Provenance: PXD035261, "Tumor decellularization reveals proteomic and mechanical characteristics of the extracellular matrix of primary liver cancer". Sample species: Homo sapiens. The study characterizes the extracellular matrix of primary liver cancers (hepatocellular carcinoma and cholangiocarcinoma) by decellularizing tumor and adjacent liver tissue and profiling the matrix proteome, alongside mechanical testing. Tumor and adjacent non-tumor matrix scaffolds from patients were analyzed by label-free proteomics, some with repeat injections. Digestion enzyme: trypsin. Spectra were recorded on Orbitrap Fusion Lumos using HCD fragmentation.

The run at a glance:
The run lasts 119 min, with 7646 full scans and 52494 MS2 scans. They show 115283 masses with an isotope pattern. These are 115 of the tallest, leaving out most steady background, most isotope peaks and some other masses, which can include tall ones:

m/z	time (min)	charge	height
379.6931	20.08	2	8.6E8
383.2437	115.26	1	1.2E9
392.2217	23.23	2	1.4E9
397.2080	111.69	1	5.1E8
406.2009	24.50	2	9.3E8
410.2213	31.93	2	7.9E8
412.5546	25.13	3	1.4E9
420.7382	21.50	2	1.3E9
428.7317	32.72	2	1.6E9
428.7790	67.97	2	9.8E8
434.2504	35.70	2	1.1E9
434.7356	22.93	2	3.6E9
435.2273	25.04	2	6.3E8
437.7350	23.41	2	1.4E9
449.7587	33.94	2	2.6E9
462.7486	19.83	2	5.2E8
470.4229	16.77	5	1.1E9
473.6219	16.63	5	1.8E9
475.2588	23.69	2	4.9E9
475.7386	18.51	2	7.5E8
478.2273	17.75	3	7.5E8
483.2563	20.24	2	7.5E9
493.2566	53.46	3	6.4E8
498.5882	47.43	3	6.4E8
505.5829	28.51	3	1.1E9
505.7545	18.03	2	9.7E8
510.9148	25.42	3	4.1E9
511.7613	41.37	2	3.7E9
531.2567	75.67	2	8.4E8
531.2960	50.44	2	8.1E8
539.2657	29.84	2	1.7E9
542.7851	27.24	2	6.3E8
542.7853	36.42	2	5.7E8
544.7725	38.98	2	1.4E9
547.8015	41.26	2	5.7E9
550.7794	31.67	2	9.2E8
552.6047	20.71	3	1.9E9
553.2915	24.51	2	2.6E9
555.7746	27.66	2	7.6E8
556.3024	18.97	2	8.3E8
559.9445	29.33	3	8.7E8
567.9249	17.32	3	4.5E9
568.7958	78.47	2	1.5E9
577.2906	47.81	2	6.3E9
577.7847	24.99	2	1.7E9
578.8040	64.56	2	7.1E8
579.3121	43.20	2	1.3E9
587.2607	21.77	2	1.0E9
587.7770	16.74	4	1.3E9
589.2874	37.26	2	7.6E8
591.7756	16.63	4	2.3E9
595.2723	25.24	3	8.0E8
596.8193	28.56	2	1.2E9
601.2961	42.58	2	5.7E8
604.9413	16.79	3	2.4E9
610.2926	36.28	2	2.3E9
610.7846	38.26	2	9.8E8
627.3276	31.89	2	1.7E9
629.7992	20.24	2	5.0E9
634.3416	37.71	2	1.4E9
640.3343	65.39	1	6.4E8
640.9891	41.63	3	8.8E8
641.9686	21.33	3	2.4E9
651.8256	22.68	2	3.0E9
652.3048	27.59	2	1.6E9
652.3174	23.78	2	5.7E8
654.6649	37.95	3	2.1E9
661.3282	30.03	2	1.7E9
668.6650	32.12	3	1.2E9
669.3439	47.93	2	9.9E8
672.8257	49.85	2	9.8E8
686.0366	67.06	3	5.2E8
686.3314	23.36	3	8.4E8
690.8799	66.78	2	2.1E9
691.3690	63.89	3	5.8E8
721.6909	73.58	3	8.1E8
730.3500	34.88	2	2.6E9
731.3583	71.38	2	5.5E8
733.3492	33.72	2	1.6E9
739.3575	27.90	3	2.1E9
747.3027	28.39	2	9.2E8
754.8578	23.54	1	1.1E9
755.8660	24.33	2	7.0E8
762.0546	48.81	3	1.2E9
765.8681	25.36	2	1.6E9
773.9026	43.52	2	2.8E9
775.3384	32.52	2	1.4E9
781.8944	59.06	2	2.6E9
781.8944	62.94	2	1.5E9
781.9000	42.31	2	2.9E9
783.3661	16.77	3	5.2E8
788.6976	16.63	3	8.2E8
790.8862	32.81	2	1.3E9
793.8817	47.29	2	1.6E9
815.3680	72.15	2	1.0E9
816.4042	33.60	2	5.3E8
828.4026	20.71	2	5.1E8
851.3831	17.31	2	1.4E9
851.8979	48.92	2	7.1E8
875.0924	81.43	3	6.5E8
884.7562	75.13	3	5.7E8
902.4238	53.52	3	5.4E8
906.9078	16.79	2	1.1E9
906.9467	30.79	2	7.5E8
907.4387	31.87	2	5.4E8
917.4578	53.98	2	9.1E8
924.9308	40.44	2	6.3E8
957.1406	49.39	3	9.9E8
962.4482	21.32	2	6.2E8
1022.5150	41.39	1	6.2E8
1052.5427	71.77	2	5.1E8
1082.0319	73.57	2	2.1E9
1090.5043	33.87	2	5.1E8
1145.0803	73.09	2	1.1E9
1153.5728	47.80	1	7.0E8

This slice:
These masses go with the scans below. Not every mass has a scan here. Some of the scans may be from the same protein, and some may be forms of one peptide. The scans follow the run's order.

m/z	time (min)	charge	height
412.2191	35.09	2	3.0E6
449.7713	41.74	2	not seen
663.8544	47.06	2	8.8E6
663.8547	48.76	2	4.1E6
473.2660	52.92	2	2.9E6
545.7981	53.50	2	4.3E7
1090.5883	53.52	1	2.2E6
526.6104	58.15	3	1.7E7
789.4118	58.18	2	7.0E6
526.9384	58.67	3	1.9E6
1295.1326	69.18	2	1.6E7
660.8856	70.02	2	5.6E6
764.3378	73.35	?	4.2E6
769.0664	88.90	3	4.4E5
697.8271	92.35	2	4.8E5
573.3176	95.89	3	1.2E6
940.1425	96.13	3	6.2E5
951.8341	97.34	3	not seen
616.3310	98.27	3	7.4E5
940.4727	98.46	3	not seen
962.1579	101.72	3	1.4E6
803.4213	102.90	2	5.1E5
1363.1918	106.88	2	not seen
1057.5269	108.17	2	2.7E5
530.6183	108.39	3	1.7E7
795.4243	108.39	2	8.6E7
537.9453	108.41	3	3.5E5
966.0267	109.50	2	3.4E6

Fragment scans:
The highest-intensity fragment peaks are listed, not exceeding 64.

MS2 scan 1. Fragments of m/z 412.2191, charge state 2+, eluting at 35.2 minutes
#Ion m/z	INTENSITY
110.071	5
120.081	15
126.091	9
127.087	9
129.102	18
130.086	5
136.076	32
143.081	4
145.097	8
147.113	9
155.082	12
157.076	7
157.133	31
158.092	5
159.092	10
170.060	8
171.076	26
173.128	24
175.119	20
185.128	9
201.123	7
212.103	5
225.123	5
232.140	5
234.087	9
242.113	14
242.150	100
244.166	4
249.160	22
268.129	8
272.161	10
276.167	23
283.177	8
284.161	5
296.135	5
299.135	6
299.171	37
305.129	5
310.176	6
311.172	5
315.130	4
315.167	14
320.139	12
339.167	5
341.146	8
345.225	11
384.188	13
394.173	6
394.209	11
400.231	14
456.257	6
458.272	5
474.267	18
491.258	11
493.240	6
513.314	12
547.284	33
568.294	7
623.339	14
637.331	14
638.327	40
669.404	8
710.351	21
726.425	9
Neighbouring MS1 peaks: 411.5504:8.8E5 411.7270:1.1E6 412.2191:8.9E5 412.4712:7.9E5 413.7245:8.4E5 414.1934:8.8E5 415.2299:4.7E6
Assignments: 175.119 [y1 +R] | 276.167 [y2 +T] | 547.284 [y5 +GVD] | 710.351 [y6 +Y] | 158.092 [y1-NH3] | 249.160 [a2] | 136.076 [Imm-Y]
Top hit: IYGVDTR (0.65)
Protein: Carbamoyl-phosphate synthase [ammonia], mitochondrial (CPS1, P31327), if the peptide is right

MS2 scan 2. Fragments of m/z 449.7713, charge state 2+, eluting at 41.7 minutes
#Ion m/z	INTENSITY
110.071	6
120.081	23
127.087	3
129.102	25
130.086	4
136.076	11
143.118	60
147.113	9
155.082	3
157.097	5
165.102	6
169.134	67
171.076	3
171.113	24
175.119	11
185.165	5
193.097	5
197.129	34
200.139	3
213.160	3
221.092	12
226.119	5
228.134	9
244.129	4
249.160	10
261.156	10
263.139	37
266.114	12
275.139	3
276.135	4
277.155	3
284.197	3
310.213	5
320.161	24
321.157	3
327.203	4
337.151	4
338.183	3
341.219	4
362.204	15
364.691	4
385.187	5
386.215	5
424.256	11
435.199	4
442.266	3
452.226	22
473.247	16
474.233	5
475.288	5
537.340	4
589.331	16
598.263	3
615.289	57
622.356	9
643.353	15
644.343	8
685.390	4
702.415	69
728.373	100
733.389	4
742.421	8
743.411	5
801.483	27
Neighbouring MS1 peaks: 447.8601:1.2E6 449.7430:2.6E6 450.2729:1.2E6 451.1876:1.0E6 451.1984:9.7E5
Assignments: 147.113 [y1 +K] | 261.156 [y2 +N] | 362.204 [y3 +T] | 475.288 [y4 +I] | 589.331 [y5 +N] | 702.415 [y6 +L] | 801.483 [y7 +V] | 197.129 [b2 +PV] | 310.213 [b3 +L] | 424.256 [b4 +N] | 537.340 [b5 +I] | 129.102 [y1-H2O] | 130.086 [y1-NH3] | 244.129 [y2-NH3] | 685.390 [y6-NH3] | 169.134 [a2] | 327.203 [internal VLN] | 341.219 [internal LNI] | 442.266 [internal LNIT]
Top hit: PVLNITNK (0.99)
Protein: Carbamoyl-phosphate synthase [ammonia], mitochondrial (CPS1, P31327)

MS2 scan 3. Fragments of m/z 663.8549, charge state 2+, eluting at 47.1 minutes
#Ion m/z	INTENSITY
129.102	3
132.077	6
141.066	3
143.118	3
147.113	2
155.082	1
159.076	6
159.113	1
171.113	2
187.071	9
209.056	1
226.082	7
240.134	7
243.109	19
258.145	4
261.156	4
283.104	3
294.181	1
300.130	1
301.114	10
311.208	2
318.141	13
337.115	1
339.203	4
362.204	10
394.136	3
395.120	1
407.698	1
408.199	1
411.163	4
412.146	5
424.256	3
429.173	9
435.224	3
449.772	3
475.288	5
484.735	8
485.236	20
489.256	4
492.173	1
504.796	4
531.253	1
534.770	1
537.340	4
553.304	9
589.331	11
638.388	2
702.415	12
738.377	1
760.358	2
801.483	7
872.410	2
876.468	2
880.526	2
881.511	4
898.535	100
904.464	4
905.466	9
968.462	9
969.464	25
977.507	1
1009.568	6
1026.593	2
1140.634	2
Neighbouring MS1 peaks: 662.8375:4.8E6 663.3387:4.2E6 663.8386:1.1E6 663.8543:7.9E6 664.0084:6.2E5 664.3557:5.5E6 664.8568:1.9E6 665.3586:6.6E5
Against scan 2, this peptide measures about 428.17 Da heavier. Recurring here: scan 2's y1, y2, y3, y4, y5, y6 and y7. Moved by the same mass: scan 2's b3 to 738.377 (b7 here).
Assignments: 147.113 [y1 +K] | 261.156 [y2 +N] | 362.204 [y3 +T] | 475.288 [y4 +I] | 589.331 [y5 +N] | 702.415 [y6 +L] | 801.483 [y7 +V] | 898.535 [y8 +P] | 449.772 [y8++] | 1026.593 [y9 +Q] | 1140.634 [y10 +N] | 187.071 [b2 +GQ(deam)] | 301.114 [b3 +N] | 429.173 [b4 +Q] | 738.377 [b7 +PVL] | 129.102 [y1-H2O] | 880.526 [y8-H2O] | 881.511 [y8-NH3] | 1009.568 [y9-NH3] | 504.796 [y9-H2O++] | 283.104 [b3-H2O] | 411.163 [b4-H2O] | 412.146 [b4-NH3] | 159.076 [a2] | 243.109 [internal NQ] | 424.256 [internal PVLN] | 537.340 [internal PVLNI] | 638.388 [internal PVLNIT]
Top hit: GQ(deam)NQPVLNITNK (0.98)
Protein: Carbamoyl-phosphate synthase [ammonia], mitochondrial (CPS1, P31327)

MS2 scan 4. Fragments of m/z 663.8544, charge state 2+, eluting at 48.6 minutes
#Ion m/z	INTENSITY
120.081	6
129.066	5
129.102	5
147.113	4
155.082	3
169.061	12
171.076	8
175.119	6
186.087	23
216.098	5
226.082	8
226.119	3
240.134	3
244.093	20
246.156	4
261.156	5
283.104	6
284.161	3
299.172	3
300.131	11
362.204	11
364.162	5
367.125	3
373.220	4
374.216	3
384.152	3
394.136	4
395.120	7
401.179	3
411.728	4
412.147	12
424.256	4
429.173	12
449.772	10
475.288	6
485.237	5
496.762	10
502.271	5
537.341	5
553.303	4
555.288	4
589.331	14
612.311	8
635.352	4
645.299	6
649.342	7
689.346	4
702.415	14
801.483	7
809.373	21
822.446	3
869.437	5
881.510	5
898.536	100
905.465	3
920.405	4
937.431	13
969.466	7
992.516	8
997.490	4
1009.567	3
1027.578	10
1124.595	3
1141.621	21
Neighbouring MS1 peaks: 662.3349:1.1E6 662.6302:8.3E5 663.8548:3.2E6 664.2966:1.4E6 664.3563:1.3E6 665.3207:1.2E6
The same precursor as scan 3, but 2 min later. A modification may sit on another residue here, which would move the fragments between the two sites. Recurring here: scan 3's y2, y3, y4, y5, y6, y7, y8 and y8++.
Assignments: 147.113 [y1 +K] | 261.156 [y2 +N] | 362.204 [y3 +T] | 475.288 [y4 +I] | 589.331 [y5 +N] | 702.415 [y6 +L] | 801.483 [y7 +V] | 898.536 [y8 +P] | 449.772 [y8++] | 1027.578 [y9 +Q(deam)] | 1141.621 [y10 +N] | 186.087 [b2 +GQ] | 300.131 [b3 +N] | 429.173 [b4 +Q(deam)] | 129.102 [y1-H2O] | 881.510 [y8-NH3] | 1009.567 [y9-H2O] | 1124.595 [y10-NH3] | 169.061 [b2-NH3] | 283.104 [b3-NH3] | 412.147 [b4-NH3] | 401.179 [a4] | 216.098 [internal TN] | 244.093 [internal NQ(deam)] | 424.256 [internal PVLN] | 537.341 [internal PVLNI]
Top hit: GQNQ(deam)PVLNITNK (0.99)
Protein: Carbamoyl-phosphate synthase [ammonia], mitochondrial (CPS1, P31327)

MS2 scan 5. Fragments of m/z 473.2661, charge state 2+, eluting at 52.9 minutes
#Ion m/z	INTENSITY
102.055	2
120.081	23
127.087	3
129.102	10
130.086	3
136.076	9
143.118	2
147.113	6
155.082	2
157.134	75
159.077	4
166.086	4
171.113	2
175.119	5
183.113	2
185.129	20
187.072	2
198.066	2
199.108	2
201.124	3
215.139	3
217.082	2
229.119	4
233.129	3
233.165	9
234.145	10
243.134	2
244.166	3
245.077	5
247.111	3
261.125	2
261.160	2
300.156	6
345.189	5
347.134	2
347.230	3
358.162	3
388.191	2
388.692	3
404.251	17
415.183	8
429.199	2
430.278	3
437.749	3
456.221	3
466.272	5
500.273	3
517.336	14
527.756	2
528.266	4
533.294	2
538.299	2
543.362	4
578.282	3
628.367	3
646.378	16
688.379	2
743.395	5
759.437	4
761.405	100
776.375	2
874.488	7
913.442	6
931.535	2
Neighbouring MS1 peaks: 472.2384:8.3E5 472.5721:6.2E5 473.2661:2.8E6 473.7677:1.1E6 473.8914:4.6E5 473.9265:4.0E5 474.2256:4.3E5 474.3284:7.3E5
Assignments: 147.113 [y1 +K] | 234.145 [y2 +S] | 347.230 [y3 +L] | 404.251 [y4 +G] | 517.336 [y5 +L] | 646.378 [y6 +E] | 761.405 [y7 +D] | 874.488 [y8 +L] | 437.749 [y8++] | 185.129 [b2 +AL] | 300.156 [b3 +D] | 429.199 [b4 +E] | 129.102 [y1-H2O] | 130.086 [y1-NH3] | 628.367 [y6-H2O] | 743.395 [y7-H2O] | 157.134 [a2] | 143.118 [internal LG-CO] | 171.113 [internal LG] | 183.113 [internal LS-H2O] | 201.124 [internal LS] | 215.139 [internal EL-CO] | 217.082 [internal DE-CO] | 229.119 [internal LD] | 243.134 [internal EL] | 245.077 [internal DE] | 358.162 [internal LDE] | 415.183 [internal DELG] | 102.055 [Imm-E]
Top hit: ALDELGLSK (0.99)
Protein: Carbamoyl-phosphate synthase [ammonia], mitochondrial (CPS1, P31327)

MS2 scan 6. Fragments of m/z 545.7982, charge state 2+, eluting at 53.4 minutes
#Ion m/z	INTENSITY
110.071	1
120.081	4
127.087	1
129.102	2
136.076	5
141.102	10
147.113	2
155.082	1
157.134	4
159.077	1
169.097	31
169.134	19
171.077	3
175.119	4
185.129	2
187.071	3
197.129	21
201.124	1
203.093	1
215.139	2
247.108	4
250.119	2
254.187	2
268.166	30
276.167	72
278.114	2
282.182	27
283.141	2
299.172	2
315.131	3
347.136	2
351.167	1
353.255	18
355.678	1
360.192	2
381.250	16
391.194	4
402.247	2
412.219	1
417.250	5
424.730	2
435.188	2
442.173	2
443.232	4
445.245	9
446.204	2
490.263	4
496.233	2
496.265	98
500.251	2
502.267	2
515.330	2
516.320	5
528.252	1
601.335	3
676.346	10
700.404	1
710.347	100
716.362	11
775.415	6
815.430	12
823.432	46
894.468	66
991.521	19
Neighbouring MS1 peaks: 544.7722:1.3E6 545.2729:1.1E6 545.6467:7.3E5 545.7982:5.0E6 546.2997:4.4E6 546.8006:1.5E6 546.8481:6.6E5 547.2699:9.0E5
Assignments: 175.119 [y1 +R] | 276.167 [y2 +T] | 391.194 [y3 +D] | 490.263 [y4 +V] | 710.347 [y6 +YG] | 355.678 [y6++] | 823.432 [y7 +I] | 412.219 [y7++] | 894.468 [y8 +A] | 991.521 [y9 +P] | 496.265 [y9++] | 197.129 [b2 +VP] | 268.166 [b3 +A] | 381.250 [b4 +I] | 601.335 [b6 +YG] | 700.404 [b7 +V] | 815.430 [b8 +D] | 169.134 [a2] | 353.255 [a4] | 141.102 [internal PA-CO] | 157.134 [internal AI-CO] | 169.097 [internal PA] | 185.129 [internal AI] | 282.182 [internal PAI] | 435.188 [internal YGVD] | 445.245 [internal PAIY] | 502.267 [internal PAIYG] | 136.076 [Imm-Y]
Top hit: VPAIYGVDTR (0.99)
Protein: Carbamoyl-phosphate synthase [ammonia], mitochondrial (CPS1, P31327)

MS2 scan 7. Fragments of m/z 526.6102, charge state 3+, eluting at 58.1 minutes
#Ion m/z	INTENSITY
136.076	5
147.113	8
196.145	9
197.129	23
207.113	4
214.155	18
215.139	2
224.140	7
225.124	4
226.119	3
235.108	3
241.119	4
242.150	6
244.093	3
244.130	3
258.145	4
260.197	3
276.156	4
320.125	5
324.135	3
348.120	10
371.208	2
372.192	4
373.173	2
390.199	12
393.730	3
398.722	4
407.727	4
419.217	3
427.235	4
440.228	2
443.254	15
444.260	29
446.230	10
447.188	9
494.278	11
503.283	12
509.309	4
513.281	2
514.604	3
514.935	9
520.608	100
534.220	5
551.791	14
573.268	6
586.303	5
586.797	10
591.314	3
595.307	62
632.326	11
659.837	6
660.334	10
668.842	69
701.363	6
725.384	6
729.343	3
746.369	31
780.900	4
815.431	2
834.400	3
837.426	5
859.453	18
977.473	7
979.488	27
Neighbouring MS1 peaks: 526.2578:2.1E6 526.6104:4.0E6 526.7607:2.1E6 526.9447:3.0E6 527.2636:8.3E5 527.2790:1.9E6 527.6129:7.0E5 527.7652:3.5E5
Assignments: 147.113 [y1 +K] | 276.156 [y2 +E] | 390.199 [y3 +N] | 503.283 [y4 +I] | 632.326 [y5 +E] | 746.369 [y6 +N] | 859.453 [y7 +L] | 494.278 [y8++ +K] | 551.791 [y9++ +D] | 595.307 [y10++ +S] | 668.842 [y11++ +F] | 446.230 [y11+++] | 725.384 [y12++ +L] | 242.150 [b2 +QL] | 258.145 [y2-H2O] | 373.173 [y3-NH3] | 729.343 [y6-NH3] | 586.797 [y10-NH3++] | 659.837 [y11-H2O++] | 660.334 [y11-NH3++] | 224.140 [b2-H2O] | 225.124 [b2-NH3] | 371.208 [b3-H2O] | 372.192 [b3-NH3] | 573.268 [b5-H2O] | 701.363 [b6-H2O] | 815.431 [b7-NH3] | 407.727 [b7-H2O++] | 586.303 [b10-NH3++] | 214.155 [a2] | 520.608 [parent-H2O+++] | 207.113 [internal FS-CO] | 235.108 [internal FS] | 244.093 [internal NE] | 244.130 [internal DK]
Top hit: QLFSDKLNEINEK (0.99)
Protein: Carbamoyl-phosphate synthase [ammonia], mitochondrial (CPS1, P31327)

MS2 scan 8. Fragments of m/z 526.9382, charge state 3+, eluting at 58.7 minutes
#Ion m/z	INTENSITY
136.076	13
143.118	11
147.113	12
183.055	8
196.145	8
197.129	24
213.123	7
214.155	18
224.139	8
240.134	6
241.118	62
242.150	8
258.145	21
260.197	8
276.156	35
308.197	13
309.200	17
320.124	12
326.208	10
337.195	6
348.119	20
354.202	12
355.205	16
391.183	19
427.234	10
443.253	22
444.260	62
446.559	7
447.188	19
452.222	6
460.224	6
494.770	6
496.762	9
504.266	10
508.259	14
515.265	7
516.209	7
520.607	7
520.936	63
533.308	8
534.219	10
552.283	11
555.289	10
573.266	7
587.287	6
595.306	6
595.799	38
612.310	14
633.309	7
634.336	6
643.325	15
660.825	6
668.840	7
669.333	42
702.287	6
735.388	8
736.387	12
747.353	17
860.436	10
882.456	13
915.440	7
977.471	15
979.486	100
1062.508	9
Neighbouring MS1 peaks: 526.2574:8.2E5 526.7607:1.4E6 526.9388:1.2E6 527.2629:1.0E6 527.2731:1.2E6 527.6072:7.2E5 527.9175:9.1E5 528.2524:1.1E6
Relative to scan 7, this peptide measures about 0.98 Da heavier. Recurring here: scan 7's b2, y1 and y2. Moved by the same mass: that scan's y3 to 391.183, y4 to 504.266, y5 to 633.309, y6 to 747.353, y7 to 860.436.
Assignments: 147.113 [y1 +K] | 276.156 [y2 +E] | 391.183 [y3 +N(deam)] | 504.266 [y4 +I] | 633.309 [y5 +E] | 747.353 [y6 +N] | 860.436 [y7 +L] | 494.770 [y8++ +K] | 552.283 [y9++ +D] | 595.799 [y10++ +S] | 669.333 [y11++ +F] | 446.559 [y11+++] | 242.150 [b2 +QL] | 258.145 [y2-H2O] | 587.287 [y10-NH3++] | 660.825 [y11-NH3++] | 224.139 [b2-H2O] | 573.266 [b5-H2O] | 643.325 [b11-H2O++] | 214.155 [a2] | 520.936 [parent-H2O+++]
Top hit: QLFSDKLNEIN(deam)EK (0.99)
Protein: Carbamoyl-phosphate synthase [ammonia], mitochondrial (CPS1, P31327)

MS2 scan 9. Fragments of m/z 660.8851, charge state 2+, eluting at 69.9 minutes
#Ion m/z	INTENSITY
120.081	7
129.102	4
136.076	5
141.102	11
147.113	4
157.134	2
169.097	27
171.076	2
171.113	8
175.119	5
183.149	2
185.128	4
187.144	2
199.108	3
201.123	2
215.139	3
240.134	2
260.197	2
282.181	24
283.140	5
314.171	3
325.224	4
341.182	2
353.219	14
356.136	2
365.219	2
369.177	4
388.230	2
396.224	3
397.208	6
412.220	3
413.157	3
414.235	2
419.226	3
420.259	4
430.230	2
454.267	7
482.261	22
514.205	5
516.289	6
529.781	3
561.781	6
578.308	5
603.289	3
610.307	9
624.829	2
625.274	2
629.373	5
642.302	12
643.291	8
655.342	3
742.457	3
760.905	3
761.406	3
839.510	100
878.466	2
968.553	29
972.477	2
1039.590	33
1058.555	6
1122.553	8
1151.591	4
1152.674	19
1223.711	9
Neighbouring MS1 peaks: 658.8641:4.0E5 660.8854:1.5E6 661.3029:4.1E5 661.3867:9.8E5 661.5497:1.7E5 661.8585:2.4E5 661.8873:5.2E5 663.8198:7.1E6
Assignments: 175.119 [y1 +R] | 388.230 [y3 +NV] | 516.289 [y4 +Q] | 629.373 [y5 +I] | 742.457 [y6 +L] | 839.510 [y7 +P] | 420.259 [y7++] | 968.553 [y8 +E] | 1039.590 [y9 +A] | 1152.674 [y10 +L] | 1223.711 [y11 +A] | 169.097 [b2 +PA] | 282.181 [b3 +L] | 353.219 [b4 +A] | 482.261 [b5 +E] | 141.102 [a2] | 325.224 [a4] | 454.267 [a5] | 157.134 [internal AL-CO] | 185.128 [internal AL] | 314.171 [internal LAE]
Top hit: PALAEPLIQNVR (0.99)
Protein: Carbamoyl-phosphate synthase [ammonia], mitochondrial (CPS1, P31327)

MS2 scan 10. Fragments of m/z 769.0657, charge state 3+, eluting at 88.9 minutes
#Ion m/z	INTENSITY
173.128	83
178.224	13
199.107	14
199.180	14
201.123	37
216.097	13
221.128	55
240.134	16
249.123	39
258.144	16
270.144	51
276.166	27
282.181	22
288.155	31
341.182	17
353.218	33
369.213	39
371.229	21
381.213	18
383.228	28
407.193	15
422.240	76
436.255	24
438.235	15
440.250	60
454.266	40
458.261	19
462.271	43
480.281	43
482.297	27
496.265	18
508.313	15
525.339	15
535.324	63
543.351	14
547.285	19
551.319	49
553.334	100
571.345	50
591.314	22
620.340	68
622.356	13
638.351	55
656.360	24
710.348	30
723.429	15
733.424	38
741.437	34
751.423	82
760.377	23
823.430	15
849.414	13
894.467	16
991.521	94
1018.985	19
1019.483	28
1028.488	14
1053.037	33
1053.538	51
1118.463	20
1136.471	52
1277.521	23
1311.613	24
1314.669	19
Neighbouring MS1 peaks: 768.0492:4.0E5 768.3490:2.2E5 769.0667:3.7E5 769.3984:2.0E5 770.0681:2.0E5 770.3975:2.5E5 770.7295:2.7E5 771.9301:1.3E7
Assignments: 276.166 [y2 +TR] | 547.285 [y5 +GVD] | 710.348 [y6 +Y] | 823.430 [y7 +I] | 894.467 [y8 +A] | 991.521 [y9 +P] | 496.265 [y9++] | 1053.037 [y18++] | 201.123 [b2 +SL] | 258.144 [b3 +G] | 1314.669 [b11] | 240.134 [b3-H2O] | 173.128 [a2] | 1053.538 [y18++ isotope]
Top hit: SLGQW(ox)LQEEKVPAIYGVDTR (0.35)
Protein: Carbamoyl-phosphate synthase [ammonia], mitochondrial (CPS1, P31327), if the peptide is right

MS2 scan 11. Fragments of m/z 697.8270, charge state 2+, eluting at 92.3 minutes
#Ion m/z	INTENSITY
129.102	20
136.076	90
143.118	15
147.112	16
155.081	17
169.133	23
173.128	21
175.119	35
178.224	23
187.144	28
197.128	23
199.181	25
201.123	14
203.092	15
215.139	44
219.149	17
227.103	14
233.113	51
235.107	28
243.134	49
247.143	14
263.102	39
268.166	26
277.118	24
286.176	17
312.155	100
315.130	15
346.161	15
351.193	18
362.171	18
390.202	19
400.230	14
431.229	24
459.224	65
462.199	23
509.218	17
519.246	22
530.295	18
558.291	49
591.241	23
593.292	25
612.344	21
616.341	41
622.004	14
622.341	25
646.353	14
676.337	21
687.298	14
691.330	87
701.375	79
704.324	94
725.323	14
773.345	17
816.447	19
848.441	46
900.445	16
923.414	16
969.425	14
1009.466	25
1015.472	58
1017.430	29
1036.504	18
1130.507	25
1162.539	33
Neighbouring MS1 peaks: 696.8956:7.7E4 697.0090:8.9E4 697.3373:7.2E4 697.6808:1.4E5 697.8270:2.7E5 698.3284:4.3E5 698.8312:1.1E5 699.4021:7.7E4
Assignments: 233.113 [y2 +VD] | 691.330 [y6] | 243.134 [b2 +IE] | 390.202 [b3 +F] | 519.246 [b4 +E] | 704.324 [b6 +GQ] | 900.445 [b8 +PV] | 1015.472 [b9 +D] | 1162.539 [b10 +F] | 362.171 [y3-H2O] | 687.298 [b6-NH3] | 215.139 [a2] | 312.155 [internal PVD] | 315.130 [internal EGQ] | 459.224 [internal PVDF] | 462.199 [internal FEGQ] | 558.291 [internal PVDFV]
Top hit: IEFEGQPVDFVD (0.99)
Protein: Carbamoyl-phosphate synthase [ammonia], mitochondrial (CPS1, P31327)

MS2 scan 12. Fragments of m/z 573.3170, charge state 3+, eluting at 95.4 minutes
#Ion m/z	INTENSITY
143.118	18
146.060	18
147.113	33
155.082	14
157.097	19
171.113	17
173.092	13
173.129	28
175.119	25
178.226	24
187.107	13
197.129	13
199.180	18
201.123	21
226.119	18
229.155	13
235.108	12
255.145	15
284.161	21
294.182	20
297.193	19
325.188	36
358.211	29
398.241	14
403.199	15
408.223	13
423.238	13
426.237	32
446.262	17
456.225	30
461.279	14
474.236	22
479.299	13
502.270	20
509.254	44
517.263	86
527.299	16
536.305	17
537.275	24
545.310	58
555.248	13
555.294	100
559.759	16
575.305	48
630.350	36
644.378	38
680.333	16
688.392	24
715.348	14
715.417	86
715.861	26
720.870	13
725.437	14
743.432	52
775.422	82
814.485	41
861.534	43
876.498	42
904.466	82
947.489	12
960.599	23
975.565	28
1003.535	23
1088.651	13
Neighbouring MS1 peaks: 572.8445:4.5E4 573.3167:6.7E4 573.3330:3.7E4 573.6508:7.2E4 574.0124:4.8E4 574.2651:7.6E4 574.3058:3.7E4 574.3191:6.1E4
Assignments: 147.113 [y1 +K] | 446.262 [y4 +DAL] | 575.305 [y5 +E] | 688.392 [y6 +I] | 775.422 [y7 +S] | 904.466 [y8 +E] | 1003.535 [y9 +V] | 502.270 [y9++] | 644.378 [b6] | 715.417 [b7 +A] | 358.211 [b7++] | 814.485 [b8 +V] | 197.129 [b4-NH3++] | 479.299 [b5-H2O] | 720.870 [b14-H2O++] | 403.199 [internal APSF]
Top hit: KIAPSFAVESIEDALK (0.99)
Protein: Carbamoyl-phosphate synthase [ammonia], mitochondrial (CPS1, P31327)

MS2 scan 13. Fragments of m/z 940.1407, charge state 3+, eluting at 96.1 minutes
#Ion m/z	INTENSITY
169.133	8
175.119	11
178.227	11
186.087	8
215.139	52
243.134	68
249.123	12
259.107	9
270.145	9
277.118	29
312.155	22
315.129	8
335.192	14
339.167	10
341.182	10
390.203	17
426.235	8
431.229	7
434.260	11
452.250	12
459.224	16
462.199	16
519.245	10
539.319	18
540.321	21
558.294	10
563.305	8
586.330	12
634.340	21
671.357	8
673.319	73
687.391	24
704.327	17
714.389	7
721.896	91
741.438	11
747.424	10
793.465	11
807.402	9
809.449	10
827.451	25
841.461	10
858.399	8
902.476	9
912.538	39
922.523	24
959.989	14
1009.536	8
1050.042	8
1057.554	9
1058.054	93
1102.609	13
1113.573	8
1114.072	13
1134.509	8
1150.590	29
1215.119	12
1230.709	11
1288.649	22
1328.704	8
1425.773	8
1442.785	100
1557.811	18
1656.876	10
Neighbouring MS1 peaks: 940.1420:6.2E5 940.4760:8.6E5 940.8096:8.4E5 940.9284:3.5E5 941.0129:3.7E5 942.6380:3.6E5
Relative to scan 11, the neutral mass is about 1423.76 Da heavier. The peaks in common include that scan's b2, b3, b4 and b6. Shifted by that mass: scan 11's y2 to 1656.876 (y15 here).
Assignments: 335.192 [y3 +STK] | 434.260 [y4 +V] | 563.305 [y5 +E] | 634.340 [y6 +A] | 747.424 [y7 +I] | 1102.609 [y10 +QNL] | 1230.709 [y11 +K] | 1442.785 [y13 +PN(deam)] | 721.896 [y13++] | 1557.811 [y14 +D] | 1656.876 [y15 +V] | 902.476 [y16++ +F] | 959.989 [y17++ +D] | 1058.054 [y19++ +PV] | 1150.590 [y21++ +GQ] | 1215.119 [y22++ +E] | 1288.649 [y23++ +F] | 243.134 [b2 +IE] | 390.203 [b3 +F] | 519.245 [b4 +E] | 704.327 [b6 +GQ] | 1328.704 [y12-NH3] | 1113.573 [y20-NH3++] | 215.139 [a2] | 186.087 [internal GQ] | 249.123 [internal EF-CO] | 259.107 [internal EF-H2O] | 277.118 [internal EF] | 312.155 [internal PVD] | 315.129 [internal EGQ] | 341.182 [internal PN(deam)K] | 459.224 [internal PVDF] | 462.199 [internal FEGQ] | 558.294 [internal PVDFV] | 673.319 [internal PVDFVD] | 1114.072 [y20-NH3++ isotope]
Top hit: IEFEGQPVDFVDPN(deam)KQNLIAEVSTK (0.95)
Protein: Carbamoyl-phosphate synthase [ammonia], mitochondrial (CPS1, P31327)

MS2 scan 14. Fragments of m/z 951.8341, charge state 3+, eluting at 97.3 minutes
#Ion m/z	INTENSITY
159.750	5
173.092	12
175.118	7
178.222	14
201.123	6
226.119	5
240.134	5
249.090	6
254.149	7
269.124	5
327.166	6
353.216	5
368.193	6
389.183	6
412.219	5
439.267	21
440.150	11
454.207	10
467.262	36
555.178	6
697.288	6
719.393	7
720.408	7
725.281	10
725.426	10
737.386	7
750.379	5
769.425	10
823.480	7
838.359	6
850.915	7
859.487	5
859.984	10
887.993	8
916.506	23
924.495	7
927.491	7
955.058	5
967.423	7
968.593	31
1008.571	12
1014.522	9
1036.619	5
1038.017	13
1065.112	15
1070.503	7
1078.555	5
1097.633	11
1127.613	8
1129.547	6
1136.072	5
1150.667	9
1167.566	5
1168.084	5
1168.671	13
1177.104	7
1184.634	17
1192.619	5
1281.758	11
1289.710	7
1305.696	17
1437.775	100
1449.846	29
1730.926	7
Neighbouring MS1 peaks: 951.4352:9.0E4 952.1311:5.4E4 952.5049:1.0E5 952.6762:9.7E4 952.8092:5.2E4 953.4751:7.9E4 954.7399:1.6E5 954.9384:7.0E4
Assignments: 968.593 [y8] | 1097.633 [y9 +E] | 1168.671 [y10 +A] | 1281.758 [y11 +L] | 1449.846 [y13 +PA] | 725.426 [y13++] | 859.487 [y16++ +PGN] | 887.993 [y17++ +G] | 916.506 [y18++ +G] | 1008.571 [y20++ +IA] | 1065.112 [y21++ +L] | 440.150 [b3 +M(ox)EY] | 555.178 [b4 +D] | 725.281 [b6 +GI] | 838.359 [b7 +L] | 1150.667 [y10-H2O] | 249.090 [a2] | 697.288 [a6] | 269.124 [internal PGN] | 353.216 [internal PALA] | 859.984 [y16++ isotope]
Top hit: M(ox)EYDGILIAGGPGNPALAEPLIQ(deam)NVRK (0.50); alternatively M(ox)EYDGILIAGGPGNPALAEPLIQN(deam)VRK (0.35)
Positional isomers that this scan does not fully resolve.
Protein: Carbamoyl-phosphate synthase [ammonia], mitochondrial (CPS1, P31327)

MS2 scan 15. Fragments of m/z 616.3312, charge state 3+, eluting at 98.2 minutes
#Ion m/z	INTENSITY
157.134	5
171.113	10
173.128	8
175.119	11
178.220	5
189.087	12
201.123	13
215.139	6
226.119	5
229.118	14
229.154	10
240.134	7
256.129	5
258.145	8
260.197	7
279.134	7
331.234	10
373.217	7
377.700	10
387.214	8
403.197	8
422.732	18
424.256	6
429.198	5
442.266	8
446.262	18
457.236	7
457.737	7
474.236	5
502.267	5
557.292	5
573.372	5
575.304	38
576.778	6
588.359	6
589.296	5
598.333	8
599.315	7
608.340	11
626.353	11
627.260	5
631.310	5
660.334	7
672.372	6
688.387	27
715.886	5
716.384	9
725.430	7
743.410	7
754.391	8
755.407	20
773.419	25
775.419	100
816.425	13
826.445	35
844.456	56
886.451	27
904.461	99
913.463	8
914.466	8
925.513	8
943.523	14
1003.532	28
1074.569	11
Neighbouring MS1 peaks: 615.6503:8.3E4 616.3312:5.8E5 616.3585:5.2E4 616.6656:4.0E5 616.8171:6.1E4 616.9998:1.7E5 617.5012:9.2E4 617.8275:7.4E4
Relative to scan 12, the neutral mass is about 129.04 Da heavier. The peaks in common include scan 12's y4, y5, y6, y7, y8, y9 and y9++. Shifted by that mass, divided by the ion's charge: scan 12's b6 to 773.419 (b7 here), b7 to 844.456 (b8 here), b7++ to 422.732 (b8++ here), b8 to 943.523 (b9 here).
Assignments: 260.197 [y2 +LK] | 331.234 [y3 +A] | 446.262 [y4 +D] | 575.304 [y5 +E] | 688.387 [y6 +I] | 775.419 [y7 +S] | 904.461 [y8 +E] | 1003.532 [y9 +V] | 502.267 [y9++] | 1074.569 [y10 +A] | 258.145 [b2 +EK] | 442.266 [b4 +IA] | 626.353 [b6 +PS] | 773.419 [b7 +F] | 387.214 [b7++] | 844.456 [b8 +A] | 422.732 [b8++] | 943.523 [b9 +V] | 557.292 [y5-H2O] | 886.451 [y8-H2O] | 240.134 [b2-H2O] | 424.256 [b4-H2O] | 608.340 [b6-H2O] | 755.407 [b7-H2O] | 826.445 [b8-H2O] | 925.513 [b9-H2O] | 171.113 [internal AV] | 173.128 [internal SI-CO] | 201.123 [internal SI] | 229.118 [internal VE] | 256.129 [internal APS] | 403.197 [internal APSF] | 429.198 [internal IEDA] | 631.310 [internal PSFAVE]
Top hit: EKIAPSFAVESIEDALK (0.99)
Protein: Carbamoyl-phosphate synthase [ammonia], mitochondrial (CPS1, P31327)

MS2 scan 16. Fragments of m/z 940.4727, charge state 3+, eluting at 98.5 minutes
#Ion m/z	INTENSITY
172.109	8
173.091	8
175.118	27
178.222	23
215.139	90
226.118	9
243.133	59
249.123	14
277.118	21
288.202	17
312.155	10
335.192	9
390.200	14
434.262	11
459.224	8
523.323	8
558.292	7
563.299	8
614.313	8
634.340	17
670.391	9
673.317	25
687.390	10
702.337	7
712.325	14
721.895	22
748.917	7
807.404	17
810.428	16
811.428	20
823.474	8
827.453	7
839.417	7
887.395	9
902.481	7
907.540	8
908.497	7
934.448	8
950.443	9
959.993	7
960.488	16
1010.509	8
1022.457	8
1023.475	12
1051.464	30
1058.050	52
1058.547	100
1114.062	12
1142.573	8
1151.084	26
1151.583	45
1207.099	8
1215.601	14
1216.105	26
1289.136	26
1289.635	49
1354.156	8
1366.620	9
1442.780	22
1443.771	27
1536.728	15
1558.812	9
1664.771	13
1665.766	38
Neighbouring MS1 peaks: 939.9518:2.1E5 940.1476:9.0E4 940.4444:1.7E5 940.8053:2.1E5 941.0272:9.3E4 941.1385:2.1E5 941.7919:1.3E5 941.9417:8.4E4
Assignments: 335.192 [y3 +STK] | 434.262 [y4 +V] | 563.299 [y5 +E] | 634.340 [y6 +A] | 1442.780 [y13] | 721.895 [y13++] | 902.481 [y16++ +FVD] | 959.993 [y17++ +D] | 1058.050 [y19++ +PV] | 1151.084 [y21++ +GQ(deam)] | 1215.601 [y22++ +E] | 1289.136 [y23++ +F] | 243.133 [b2 +IE] | 390.200 [b3 +F] | 1114.062 [y20-NH3++] | 1142.573 [y21-NH3++] | 1207.099 [y22-NH3++] | 215.139 [a2] | 312.155 [internal PVD] | 459.224 [internal PVDF] | 558.292 [internal PVDFV] | 673.317 [internal PVDFVD] | 960.488 [y17++ isotope] | 1058.547 [y19++ isotope] | 1151.583 [y21++ isotope] | 1216.105 [y22++ isotope] | 1289.635 [y23++ isotope] | 1443.771 [y13 isotope]
Top hit: IEFEGQ(deam)PVDFVDPNKQN(deam)LIAEVSTK (0.30); alternatively IEFEGQ(deam)PVDFVDPNKQ(deam)NLIAEVSTK (0.30); alternatively IEFEGQ(deam)PVDFVDPN(deam)KQNLIAEVSTK (0.25)
Positional isomers that this scan does not fully resolve.
Protein: Carbamoyl-phosphate synthase [ammonia], mitochondrial (CPS1, P31327)

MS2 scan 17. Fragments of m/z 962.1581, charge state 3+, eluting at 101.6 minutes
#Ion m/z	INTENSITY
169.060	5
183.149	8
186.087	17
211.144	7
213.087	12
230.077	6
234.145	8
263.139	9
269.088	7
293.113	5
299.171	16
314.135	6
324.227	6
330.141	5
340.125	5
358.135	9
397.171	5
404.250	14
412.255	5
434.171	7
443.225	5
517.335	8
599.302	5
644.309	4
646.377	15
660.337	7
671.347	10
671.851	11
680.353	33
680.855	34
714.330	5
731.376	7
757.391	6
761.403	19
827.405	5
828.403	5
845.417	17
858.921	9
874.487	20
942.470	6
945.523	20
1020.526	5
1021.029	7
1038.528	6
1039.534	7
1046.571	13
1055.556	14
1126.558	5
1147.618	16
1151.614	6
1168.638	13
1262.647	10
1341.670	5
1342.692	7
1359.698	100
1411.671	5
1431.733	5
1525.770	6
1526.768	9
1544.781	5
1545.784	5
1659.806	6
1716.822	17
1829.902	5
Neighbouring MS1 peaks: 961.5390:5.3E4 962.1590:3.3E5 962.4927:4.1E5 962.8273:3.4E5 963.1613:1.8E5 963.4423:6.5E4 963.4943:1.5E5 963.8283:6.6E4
Relative to scan 5, the neutral mass is about 1938.93 Da heavier. Recurring here: that scan's y2, y4, y5, y6, y7 and y8.
Assignments: 234.145 [y2 +SK] | 404.250 [y4 +GL] | 517.335 [y5 +L] | 646.377 [y6 +E] | 761.403 [y7 +D] | 874.487 [y8 +L] | 945.523 [y9 +A] | 1046.571 [y10 +T] | 1147.618 [y11 +T] | 1262.647 [y12 +D] | 1359.698 [y13 +P] | 680.353 [y13++] | 1544.781 [y16 +GGA] | 1659.806 [y17 +N(deam)] | 1716.822 [y18 +G] | 858.921 [y18++] | 1829.902 [y19 +I] | 1020.526 [y21++ +PI] | 186.087 [b2 +GQ] | 299.171 [b3 +I] | 412.255 [b4 +L] | 660.337 [b6 +TM(ox)] | 731.376 [b7 +A] | 845.417 [b8 +N] | 942.470 [b9 +P] | 1055.556 [b10 +I] | 1168.638 [b11 +I] | 1525.770 [b16] | 671.347 [y13-H2O++] | 1526.768 [y16-H2O] | 169.060 [b2-NH3] | 827.405 [b8-H2O] | 1038.528 [b10-NH3] | 1151.614 [b11-NH3] | 183.149 [internal PI-CO] | 211.144 [internal PI] | 213.087 [internal PD] | 230.077 [internal GN(deam)G] | 314.135 [internal PDT] | 324.227 [internal PII] | 434.171 [internal TM(ox)AN] | 599.302 [internal PDTTAL] | 671.851 [y13-H2O++ isotope] | 680.855 [y13++ isotope] | 1021.029 [y21++ isotope] | 1039.534 [b10-NH3 isotope] | 1545.784 [y16 isotope]
Top hit: GQILTM(ox)ANPIIGN(deam)GGAPDTTALDELGLSK (0.95)
Protein: Carbamoyl-phosphate synthase [ammonia], mitochondrial (CPS1, P31327)

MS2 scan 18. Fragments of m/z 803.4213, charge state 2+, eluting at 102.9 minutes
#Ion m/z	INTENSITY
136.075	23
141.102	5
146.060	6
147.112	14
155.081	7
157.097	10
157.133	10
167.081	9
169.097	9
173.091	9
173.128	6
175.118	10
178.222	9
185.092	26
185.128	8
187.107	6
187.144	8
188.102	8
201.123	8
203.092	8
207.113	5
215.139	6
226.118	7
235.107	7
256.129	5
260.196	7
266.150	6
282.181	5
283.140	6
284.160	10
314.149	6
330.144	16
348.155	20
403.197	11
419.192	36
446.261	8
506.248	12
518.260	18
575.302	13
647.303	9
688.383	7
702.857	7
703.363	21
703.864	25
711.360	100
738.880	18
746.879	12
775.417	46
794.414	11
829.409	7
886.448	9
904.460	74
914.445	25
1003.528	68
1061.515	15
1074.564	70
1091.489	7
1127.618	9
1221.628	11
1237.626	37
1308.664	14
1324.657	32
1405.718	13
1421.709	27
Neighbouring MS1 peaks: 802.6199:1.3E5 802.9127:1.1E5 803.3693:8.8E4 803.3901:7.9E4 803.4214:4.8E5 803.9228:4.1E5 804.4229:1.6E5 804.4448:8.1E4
Against scan 12, the neutral mass is about 112.10 Da lighter. Shared peaks include that scan's y1, y4, y5, y6, y7, y8 and y9.
Assignments: 147.112 [y1 +K] | 260.196 [y2 +L] | 446.261 [y4 +DA] | 575.302 [y5 +E] | 688.383 [y6 +I] | 775.417 [y7 +S] | 904.460 [y8 +E] | 1003.528 [y9 +V] | 1074.564 [y10 +A] | 1221.628 [y11 +F] | 1308.664 [y12 +S] | 1421.709 [y13 +P(ox)] | 711.360 [y13++] | 746.879 [y14++ +A] | 185.128 [b2 +IA] | 886.448 [y8-H2O] | 157.133 [a2] | 794.414 [parent-H2O++] | 157.097 [internal AP(ox)-CO] | 173.128 [internal SI-CO] | 185.092 [internal AP(ox)] | 201.123 [internal SI] | 207.113 [internal SF-CO] | 235.107 [internal SF] | 330.144 [internal P(ox)SF-H2O] | 348.155 [internal P(ox)SF] | 419.192 [internal AP(ox)SF] | 518.260 [internal P(ox)SFAV] | 647.303 [internal P(ox)SFAVE]
Top hit: IAP(ox)SFAVESIEDALK (0.55)
Protein: Carbamoyl-phosphate synthase [ammonia], mitochondrial (CPS1, P31327), if the peptide is right

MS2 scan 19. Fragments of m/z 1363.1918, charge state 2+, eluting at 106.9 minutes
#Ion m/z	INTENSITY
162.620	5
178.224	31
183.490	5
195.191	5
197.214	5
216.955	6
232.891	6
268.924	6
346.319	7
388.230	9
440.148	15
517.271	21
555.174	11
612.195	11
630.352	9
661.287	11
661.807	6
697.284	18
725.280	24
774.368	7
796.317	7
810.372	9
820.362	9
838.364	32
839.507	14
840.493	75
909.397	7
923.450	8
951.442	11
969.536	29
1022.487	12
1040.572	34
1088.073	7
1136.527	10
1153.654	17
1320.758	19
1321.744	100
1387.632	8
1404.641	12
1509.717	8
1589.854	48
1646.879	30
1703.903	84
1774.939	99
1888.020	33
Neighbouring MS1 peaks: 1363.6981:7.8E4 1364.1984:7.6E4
Assignments: 388.230 [y3 +NVR] | 517.271 [y4 +Q(deam)] | 630.352 [y5 +I] | 840.493 [y7 +PL] | 969.536 [y8 +E] | 1040.572 [y9 +A] | 1153.654 [y10 +L] | 1321.744 [y12 +PA] | 1589.854 [y15 +PGN] | 1646.879 [y16 +G] | 1703.903 [y17 +G] | 1774.939 [y18 +A] | 1888.020 [y19 +I] | 440.148 [b3 +M(ox)EY] | 555.174 [b4 +D] | 612.195 [b5 +G] | 725.280 [b6 +I] | 838.364 [b7 +L] | 951.442 [b8 +I] | 1022.487 [b9 +A] | 1136.527 [b11 +GG] | 1404.641 [b14 +PGN] | 774.368 [b7-CH4SO] | 697.284 [a6] | 810.372 [a7] | 923.450 [a8]
Top hit: M(ox)EYDGILIAGGPGNPALAEPLIQ(deam)NVR (0.95)
Protein: Carbamoyl-phosphate synthase [ammonia], mitochondrial (CPS1, P31327)

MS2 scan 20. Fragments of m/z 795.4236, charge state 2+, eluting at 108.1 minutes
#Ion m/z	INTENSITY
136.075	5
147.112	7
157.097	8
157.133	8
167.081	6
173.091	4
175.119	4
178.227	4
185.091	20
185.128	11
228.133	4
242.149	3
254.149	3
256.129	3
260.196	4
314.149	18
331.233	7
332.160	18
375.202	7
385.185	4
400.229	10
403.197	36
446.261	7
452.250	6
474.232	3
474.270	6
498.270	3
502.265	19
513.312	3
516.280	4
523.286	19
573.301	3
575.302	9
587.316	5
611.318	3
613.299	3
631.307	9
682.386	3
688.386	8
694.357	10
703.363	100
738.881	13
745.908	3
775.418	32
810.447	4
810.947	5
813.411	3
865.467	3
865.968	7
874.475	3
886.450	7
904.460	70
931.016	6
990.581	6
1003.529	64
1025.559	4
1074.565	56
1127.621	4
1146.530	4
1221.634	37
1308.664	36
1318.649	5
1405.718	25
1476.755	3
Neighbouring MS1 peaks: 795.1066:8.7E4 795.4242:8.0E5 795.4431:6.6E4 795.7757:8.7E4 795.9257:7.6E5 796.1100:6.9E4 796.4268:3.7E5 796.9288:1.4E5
Against scan 12, the neutral mass is about 128.10 Da lighter. Recurring here: scan 12's y1, y4, y5, y6, y7, y8, y9 and y9++. Shifted by that mass: that scan's b6 to 516.280 (b5 here), b7 to 587.316 (b6 here).
Assignments: 147.112 [y1 +K] | 260.196 [y2 +L] | 331.233 [y3 +A] | 446.261 [y4 +D] | 575.302 [y5 +E] | 688.386 [y6 +I] | 775.418 [y7 +S] | 904.460 [y8 +E] | 1003.529 [y9 +V] | 502.265 [y9++] | 1074.565 [y10 +A] | 1221.634 [y11 +F] | 611.318 [y11++] | 1308.664 [y12 +S] | 1405.718 [y13 +P] | 703.363 [y13++] | 1476.755 [y14 +A] | 738.881 [y14++] | 185.128 [b2 +IA] | 516.280 [b5 +PSF] | 587.316 [b6 +A] | 886.450 [y8-H2O] | 694.357 [y13-H2O++] | 498.270 [b5-H2O] | 157.133 [a2] | 157.097 [internal PS-CO] | 167.081 [internal PS-H2O] | 185.091 [internal PS] | 256.129 [internal APS] | 314.149 [internal PSF-H2O] | 332.160 [internal PSF] | 403.197 [internal APSF] | 631.307 [internal PSFAVE]
Top hit: IAPSFAVESIEDALK (0.99)
Protein: Carbamoyl-phosphate synthase [ammonia], mitochondrial (CPS1, P31327)

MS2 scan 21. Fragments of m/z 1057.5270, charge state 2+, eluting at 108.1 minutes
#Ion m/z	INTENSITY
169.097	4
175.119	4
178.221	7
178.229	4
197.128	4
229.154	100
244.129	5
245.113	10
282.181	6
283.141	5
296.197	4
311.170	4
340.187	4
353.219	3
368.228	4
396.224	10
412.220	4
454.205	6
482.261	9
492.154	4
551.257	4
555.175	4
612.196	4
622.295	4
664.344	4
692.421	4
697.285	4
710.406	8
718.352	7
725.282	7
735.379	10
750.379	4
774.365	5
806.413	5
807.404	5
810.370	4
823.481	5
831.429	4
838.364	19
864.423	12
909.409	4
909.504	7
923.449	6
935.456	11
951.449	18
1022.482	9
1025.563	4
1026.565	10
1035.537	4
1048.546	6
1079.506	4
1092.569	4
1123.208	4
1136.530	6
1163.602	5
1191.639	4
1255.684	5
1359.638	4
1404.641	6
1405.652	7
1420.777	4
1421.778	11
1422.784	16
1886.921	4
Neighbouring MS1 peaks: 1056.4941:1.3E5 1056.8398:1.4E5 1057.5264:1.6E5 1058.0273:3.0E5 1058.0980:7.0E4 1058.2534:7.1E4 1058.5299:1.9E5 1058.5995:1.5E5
Compared with scan 19, the neutral mass is about 611.33 Da lighter. Recurring here: scan 19's b4, b5, b6, b7, b8, b9, b11 and b14. Moved by the same mass: scan 19's y12 to 710.406 (y7 here), y16 to 1035.537 (y11 here), y17 to 1092.569 (y12 here), y18 to 1163.602 (y13 here).
Assignments: 229.154 [y2 +PL] | 710.406 [y7] | 1035.537 [y11] | 1092.569 [y12 +G] | 1163.602 [y13 +A] | 555.175 [b4] | 612.196 [b5 +G] | 725.282 [b6 +I] | 838.364 [b7 +L] | 951.449 [b8 +I] | 1022.482 [b9 +A] | 1079.506 [b10 +G] | 1136.530 [b11 +G] | 1404.641 [b14 +PGN] | 340.187 [y3-H2O] | 774.365 [b7-CH4SO] | 697.285 [a6] | 810.370 [a7] | 923.449 [a8] | 169.097 [internal PA] | 282.181 [internal PAL] | 283.141 [internal NPA] | 353.219 [internal PALA] | 396.224 [internal NPAL] | 482.261 [internal PALAE] | 1405.652 [b14 isotope]
Top hit: M(ox)EYDGILIAGGPGNPALAEPL (0.99)
Protein: Carbamoyl-phosphate synthase [ammonia], mitochondrial (CPS1, P31327)

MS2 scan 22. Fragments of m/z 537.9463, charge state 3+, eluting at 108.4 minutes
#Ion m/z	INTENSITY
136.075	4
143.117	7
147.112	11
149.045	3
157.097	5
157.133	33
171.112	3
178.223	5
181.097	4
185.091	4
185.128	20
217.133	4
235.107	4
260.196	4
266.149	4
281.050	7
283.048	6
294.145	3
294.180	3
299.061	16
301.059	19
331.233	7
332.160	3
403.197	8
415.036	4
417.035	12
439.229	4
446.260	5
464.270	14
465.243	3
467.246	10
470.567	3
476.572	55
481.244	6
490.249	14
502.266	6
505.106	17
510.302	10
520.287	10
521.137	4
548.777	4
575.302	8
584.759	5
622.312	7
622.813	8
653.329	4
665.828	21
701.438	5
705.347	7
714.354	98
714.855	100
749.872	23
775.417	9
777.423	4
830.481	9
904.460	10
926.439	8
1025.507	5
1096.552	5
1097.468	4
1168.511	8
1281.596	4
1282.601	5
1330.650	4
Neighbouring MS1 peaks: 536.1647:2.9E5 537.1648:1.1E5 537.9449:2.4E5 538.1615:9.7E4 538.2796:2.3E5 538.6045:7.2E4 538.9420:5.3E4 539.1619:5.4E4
Relative to scan 20, this peptide measures about 21.98 Da heavier. The peaks in common include that scan's b2, y1, y2, y3, y4, y5 and y7. Shifted by that mass, divided by the ion's charge: that scan's y8 to 926.439, y9 to 1025.507, y10 to 1096.552, y11++ to 622.312, y12 to 1330.650.
Assignments: 147.112 [y1 +K] | 260.196 [y2 +L] | 331.233 [y3 +A] | 446.260 [y4 +D] | 575.302 [y5 +E] | 775.417 [y7 +SI] | 926.439 [y8 +E(na)] | 1025.507 [y9 +V] | 1096.552 [y10 +A] | 548.777 [y10++] | 622.312 [y11++ +F] | 1330.650 [y12 +S] | 665.828 [y12++] | 714.354 [y13++ +P] | 476.572 [y13+++] | 749.872 [y14++ +A] | 185.128 [b2 +IA] | 1281.596 [b12] | 705.347 [y13-H2O++] | 157.133 [a2] | 332.160 [internal PSF] | 403.197 [internal APSF] | 502.266 [internal PSFAV] | 622.813 [y11++ isotope] | 714.855 [y13++ isotope] | 1282.601 [b12 isotope]
Top hit: IAPSFAVESIEDALK and a sodium ion in place of a proton (+21.982 Da), position not fixed by the fragments (0.90)
Protein: Carbamoyl-phosphate synthase [ammonia], mitochondrial (CPS1, P31327)

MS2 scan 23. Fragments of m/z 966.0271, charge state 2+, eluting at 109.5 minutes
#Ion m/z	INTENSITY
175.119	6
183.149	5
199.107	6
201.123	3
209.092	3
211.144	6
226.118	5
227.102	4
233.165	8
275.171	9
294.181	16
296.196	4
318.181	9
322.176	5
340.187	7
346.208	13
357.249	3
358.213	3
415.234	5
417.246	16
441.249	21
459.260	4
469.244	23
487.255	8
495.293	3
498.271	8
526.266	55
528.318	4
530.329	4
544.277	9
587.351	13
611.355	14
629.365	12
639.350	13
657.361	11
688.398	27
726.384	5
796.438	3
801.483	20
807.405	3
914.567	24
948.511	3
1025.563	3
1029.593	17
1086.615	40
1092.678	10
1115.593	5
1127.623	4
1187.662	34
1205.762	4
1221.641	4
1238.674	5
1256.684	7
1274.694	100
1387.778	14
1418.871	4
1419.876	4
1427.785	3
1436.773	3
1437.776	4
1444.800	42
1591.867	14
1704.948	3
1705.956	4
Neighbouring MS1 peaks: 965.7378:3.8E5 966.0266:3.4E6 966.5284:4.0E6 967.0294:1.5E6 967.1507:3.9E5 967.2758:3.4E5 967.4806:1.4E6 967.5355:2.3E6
Assignments: 275.171 [y3 +GAK] | 346.208 [y4 +A] | 417.246 [y5 +A] | 530.329 [y6 +L] | 587.351 [y7 +G] | 688.398 [y8 +T] | 801.483 [y9 +I] | 914.567 [y10 +L] | 1029.593 [y11 +N(deam)] | 1086.615 [y12 +G] | 1187.662 [y13 +T] | 1274.694 [y14 +S] | 1387.778 [y15 +I] | 1444.800 [y16 +G] | 1591.867 [y17 +F] | 796.438 [y17++] | 1704.948 [y18 +L] | 227.102 [b2 +EP] | 340.187 [b3 +L] | 487.255 [b4 +F] | 544.277 [b5 +G] | 657.361 [b6 +I] | 201.123 [y2-NH3] | 1256.684 [y14-H2O] | 1427.785 [y16-NH3] | 209.092 [b2-H2O] | 322.176 [b3-H2O] | 469.244 [b4-H2O] | 526.266 [b5-H2O] | 639.350 [b6-H2O] | 726.384 [b7-H2O] | 199.107 [a2] | 459.260 [a4] | 629.365 [a6] | 183.149 [internal PL-CO] | 211.144 [internal PL] | 318.181 [internal LFG] | 358.213 [internal PLF] | 415.234 [internal PLFG] | 528.318 [internal PLFGI] | 1705.956 [y18 isotope]
Top hit: EPLFGISTGN(deam)LITGLAAGAK (0.99)
Protein: Carbamoyl-phosphate synthase [ammonia], mitochondrial (CPS1, P31327)

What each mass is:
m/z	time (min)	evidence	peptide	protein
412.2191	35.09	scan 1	IYGVDTR (uncertain)	CPS1, if the peptide is right
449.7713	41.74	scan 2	PVLNITNK	CPS1
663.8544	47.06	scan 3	GQ(deam)NQPVLNITNK	CPS1
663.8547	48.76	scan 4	GQNQ(deam)PVLNITNK	CPS1
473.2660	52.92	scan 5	ALDELGLSK	CPS1
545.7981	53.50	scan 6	VPAIYGVDTR	CPS1
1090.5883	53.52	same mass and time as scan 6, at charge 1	VPAIYGVDTR	CPS1
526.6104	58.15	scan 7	QLFSDKLNEINEK	CPS1
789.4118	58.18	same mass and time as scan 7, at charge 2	QLFSDKLNEINEK	CPS1
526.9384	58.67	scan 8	QLFSDKLNEIN(deam)EK	CPS1
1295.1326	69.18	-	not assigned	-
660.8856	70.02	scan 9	PALAEPLIQNVR	CPS1
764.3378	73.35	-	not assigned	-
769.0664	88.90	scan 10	SLGQW(ox)LQEEKVPAIYGVDTR (only a guess)	CPS1, if the peptide is right
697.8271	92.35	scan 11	IEFEGQPVDFVD	CPS1
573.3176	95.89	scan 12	KIAPSFAVESIEDALK	CPS1
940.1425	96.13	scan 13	IEFEGQPVDFVDPN(deam)KQNLIAEVSTK	CPS1
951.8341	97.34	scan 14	M(ox)EYDGILIAGGPGNPALAEPLIQ(deam)NVRK (site uncertain)	CPS1
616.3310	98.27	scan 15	EKIAPSFAVESIEDALK	CPS1
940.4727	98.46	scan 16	IEFEGQ(deam)PVDFVDPNKQN(deam)LIAEVSTK (site uncertain)	CPS1
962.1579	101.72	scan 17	GQILTM(ox)ANPIIGN(deam)GGAPDTTALDELGLSK	CPS1
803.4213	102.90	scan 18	IAP(ox)SFAVESIEDALK (uncertain)	CPS1, if the peptide is right
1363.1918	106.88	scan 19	M(ox)EYDGILIAGGPGNPALAEPLIQ(deam)NVR	CPS1
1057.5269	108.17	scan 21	M(ox)EYDGILIAGGPGNPALAEPL	CPS1
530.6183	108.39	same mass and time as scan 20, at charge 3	IAPSFAVESIEDALK	CPS1
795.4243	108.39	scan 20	IAPSFAVESIEDALK	CPS1
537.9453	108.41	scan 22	IAPSFAVESIEDALK with a sodium ion in place of a proton (+21.982 Da); the site is not settled	CPS1
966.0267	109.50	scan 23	EPLFGISTGN(deam)LITGLAAGAK	CPS1

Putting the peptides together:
- Scans 2, 3, 4, 5, 6, 7, 8, 9, 11, 12, 13, 14, 15, 16, 17, 19, 20, 21, 22 and 23: 16 peptides of Carbamoyl-phosphate synthase [ammonia], mitochondrial (CPS1, P31327). These scans cover residues 91-119, 158-167, 183-207, 254-280, 288-307, 317-328 and 548-575 of its 1500 residues. Scans 1, 10 and 18 may belong here too.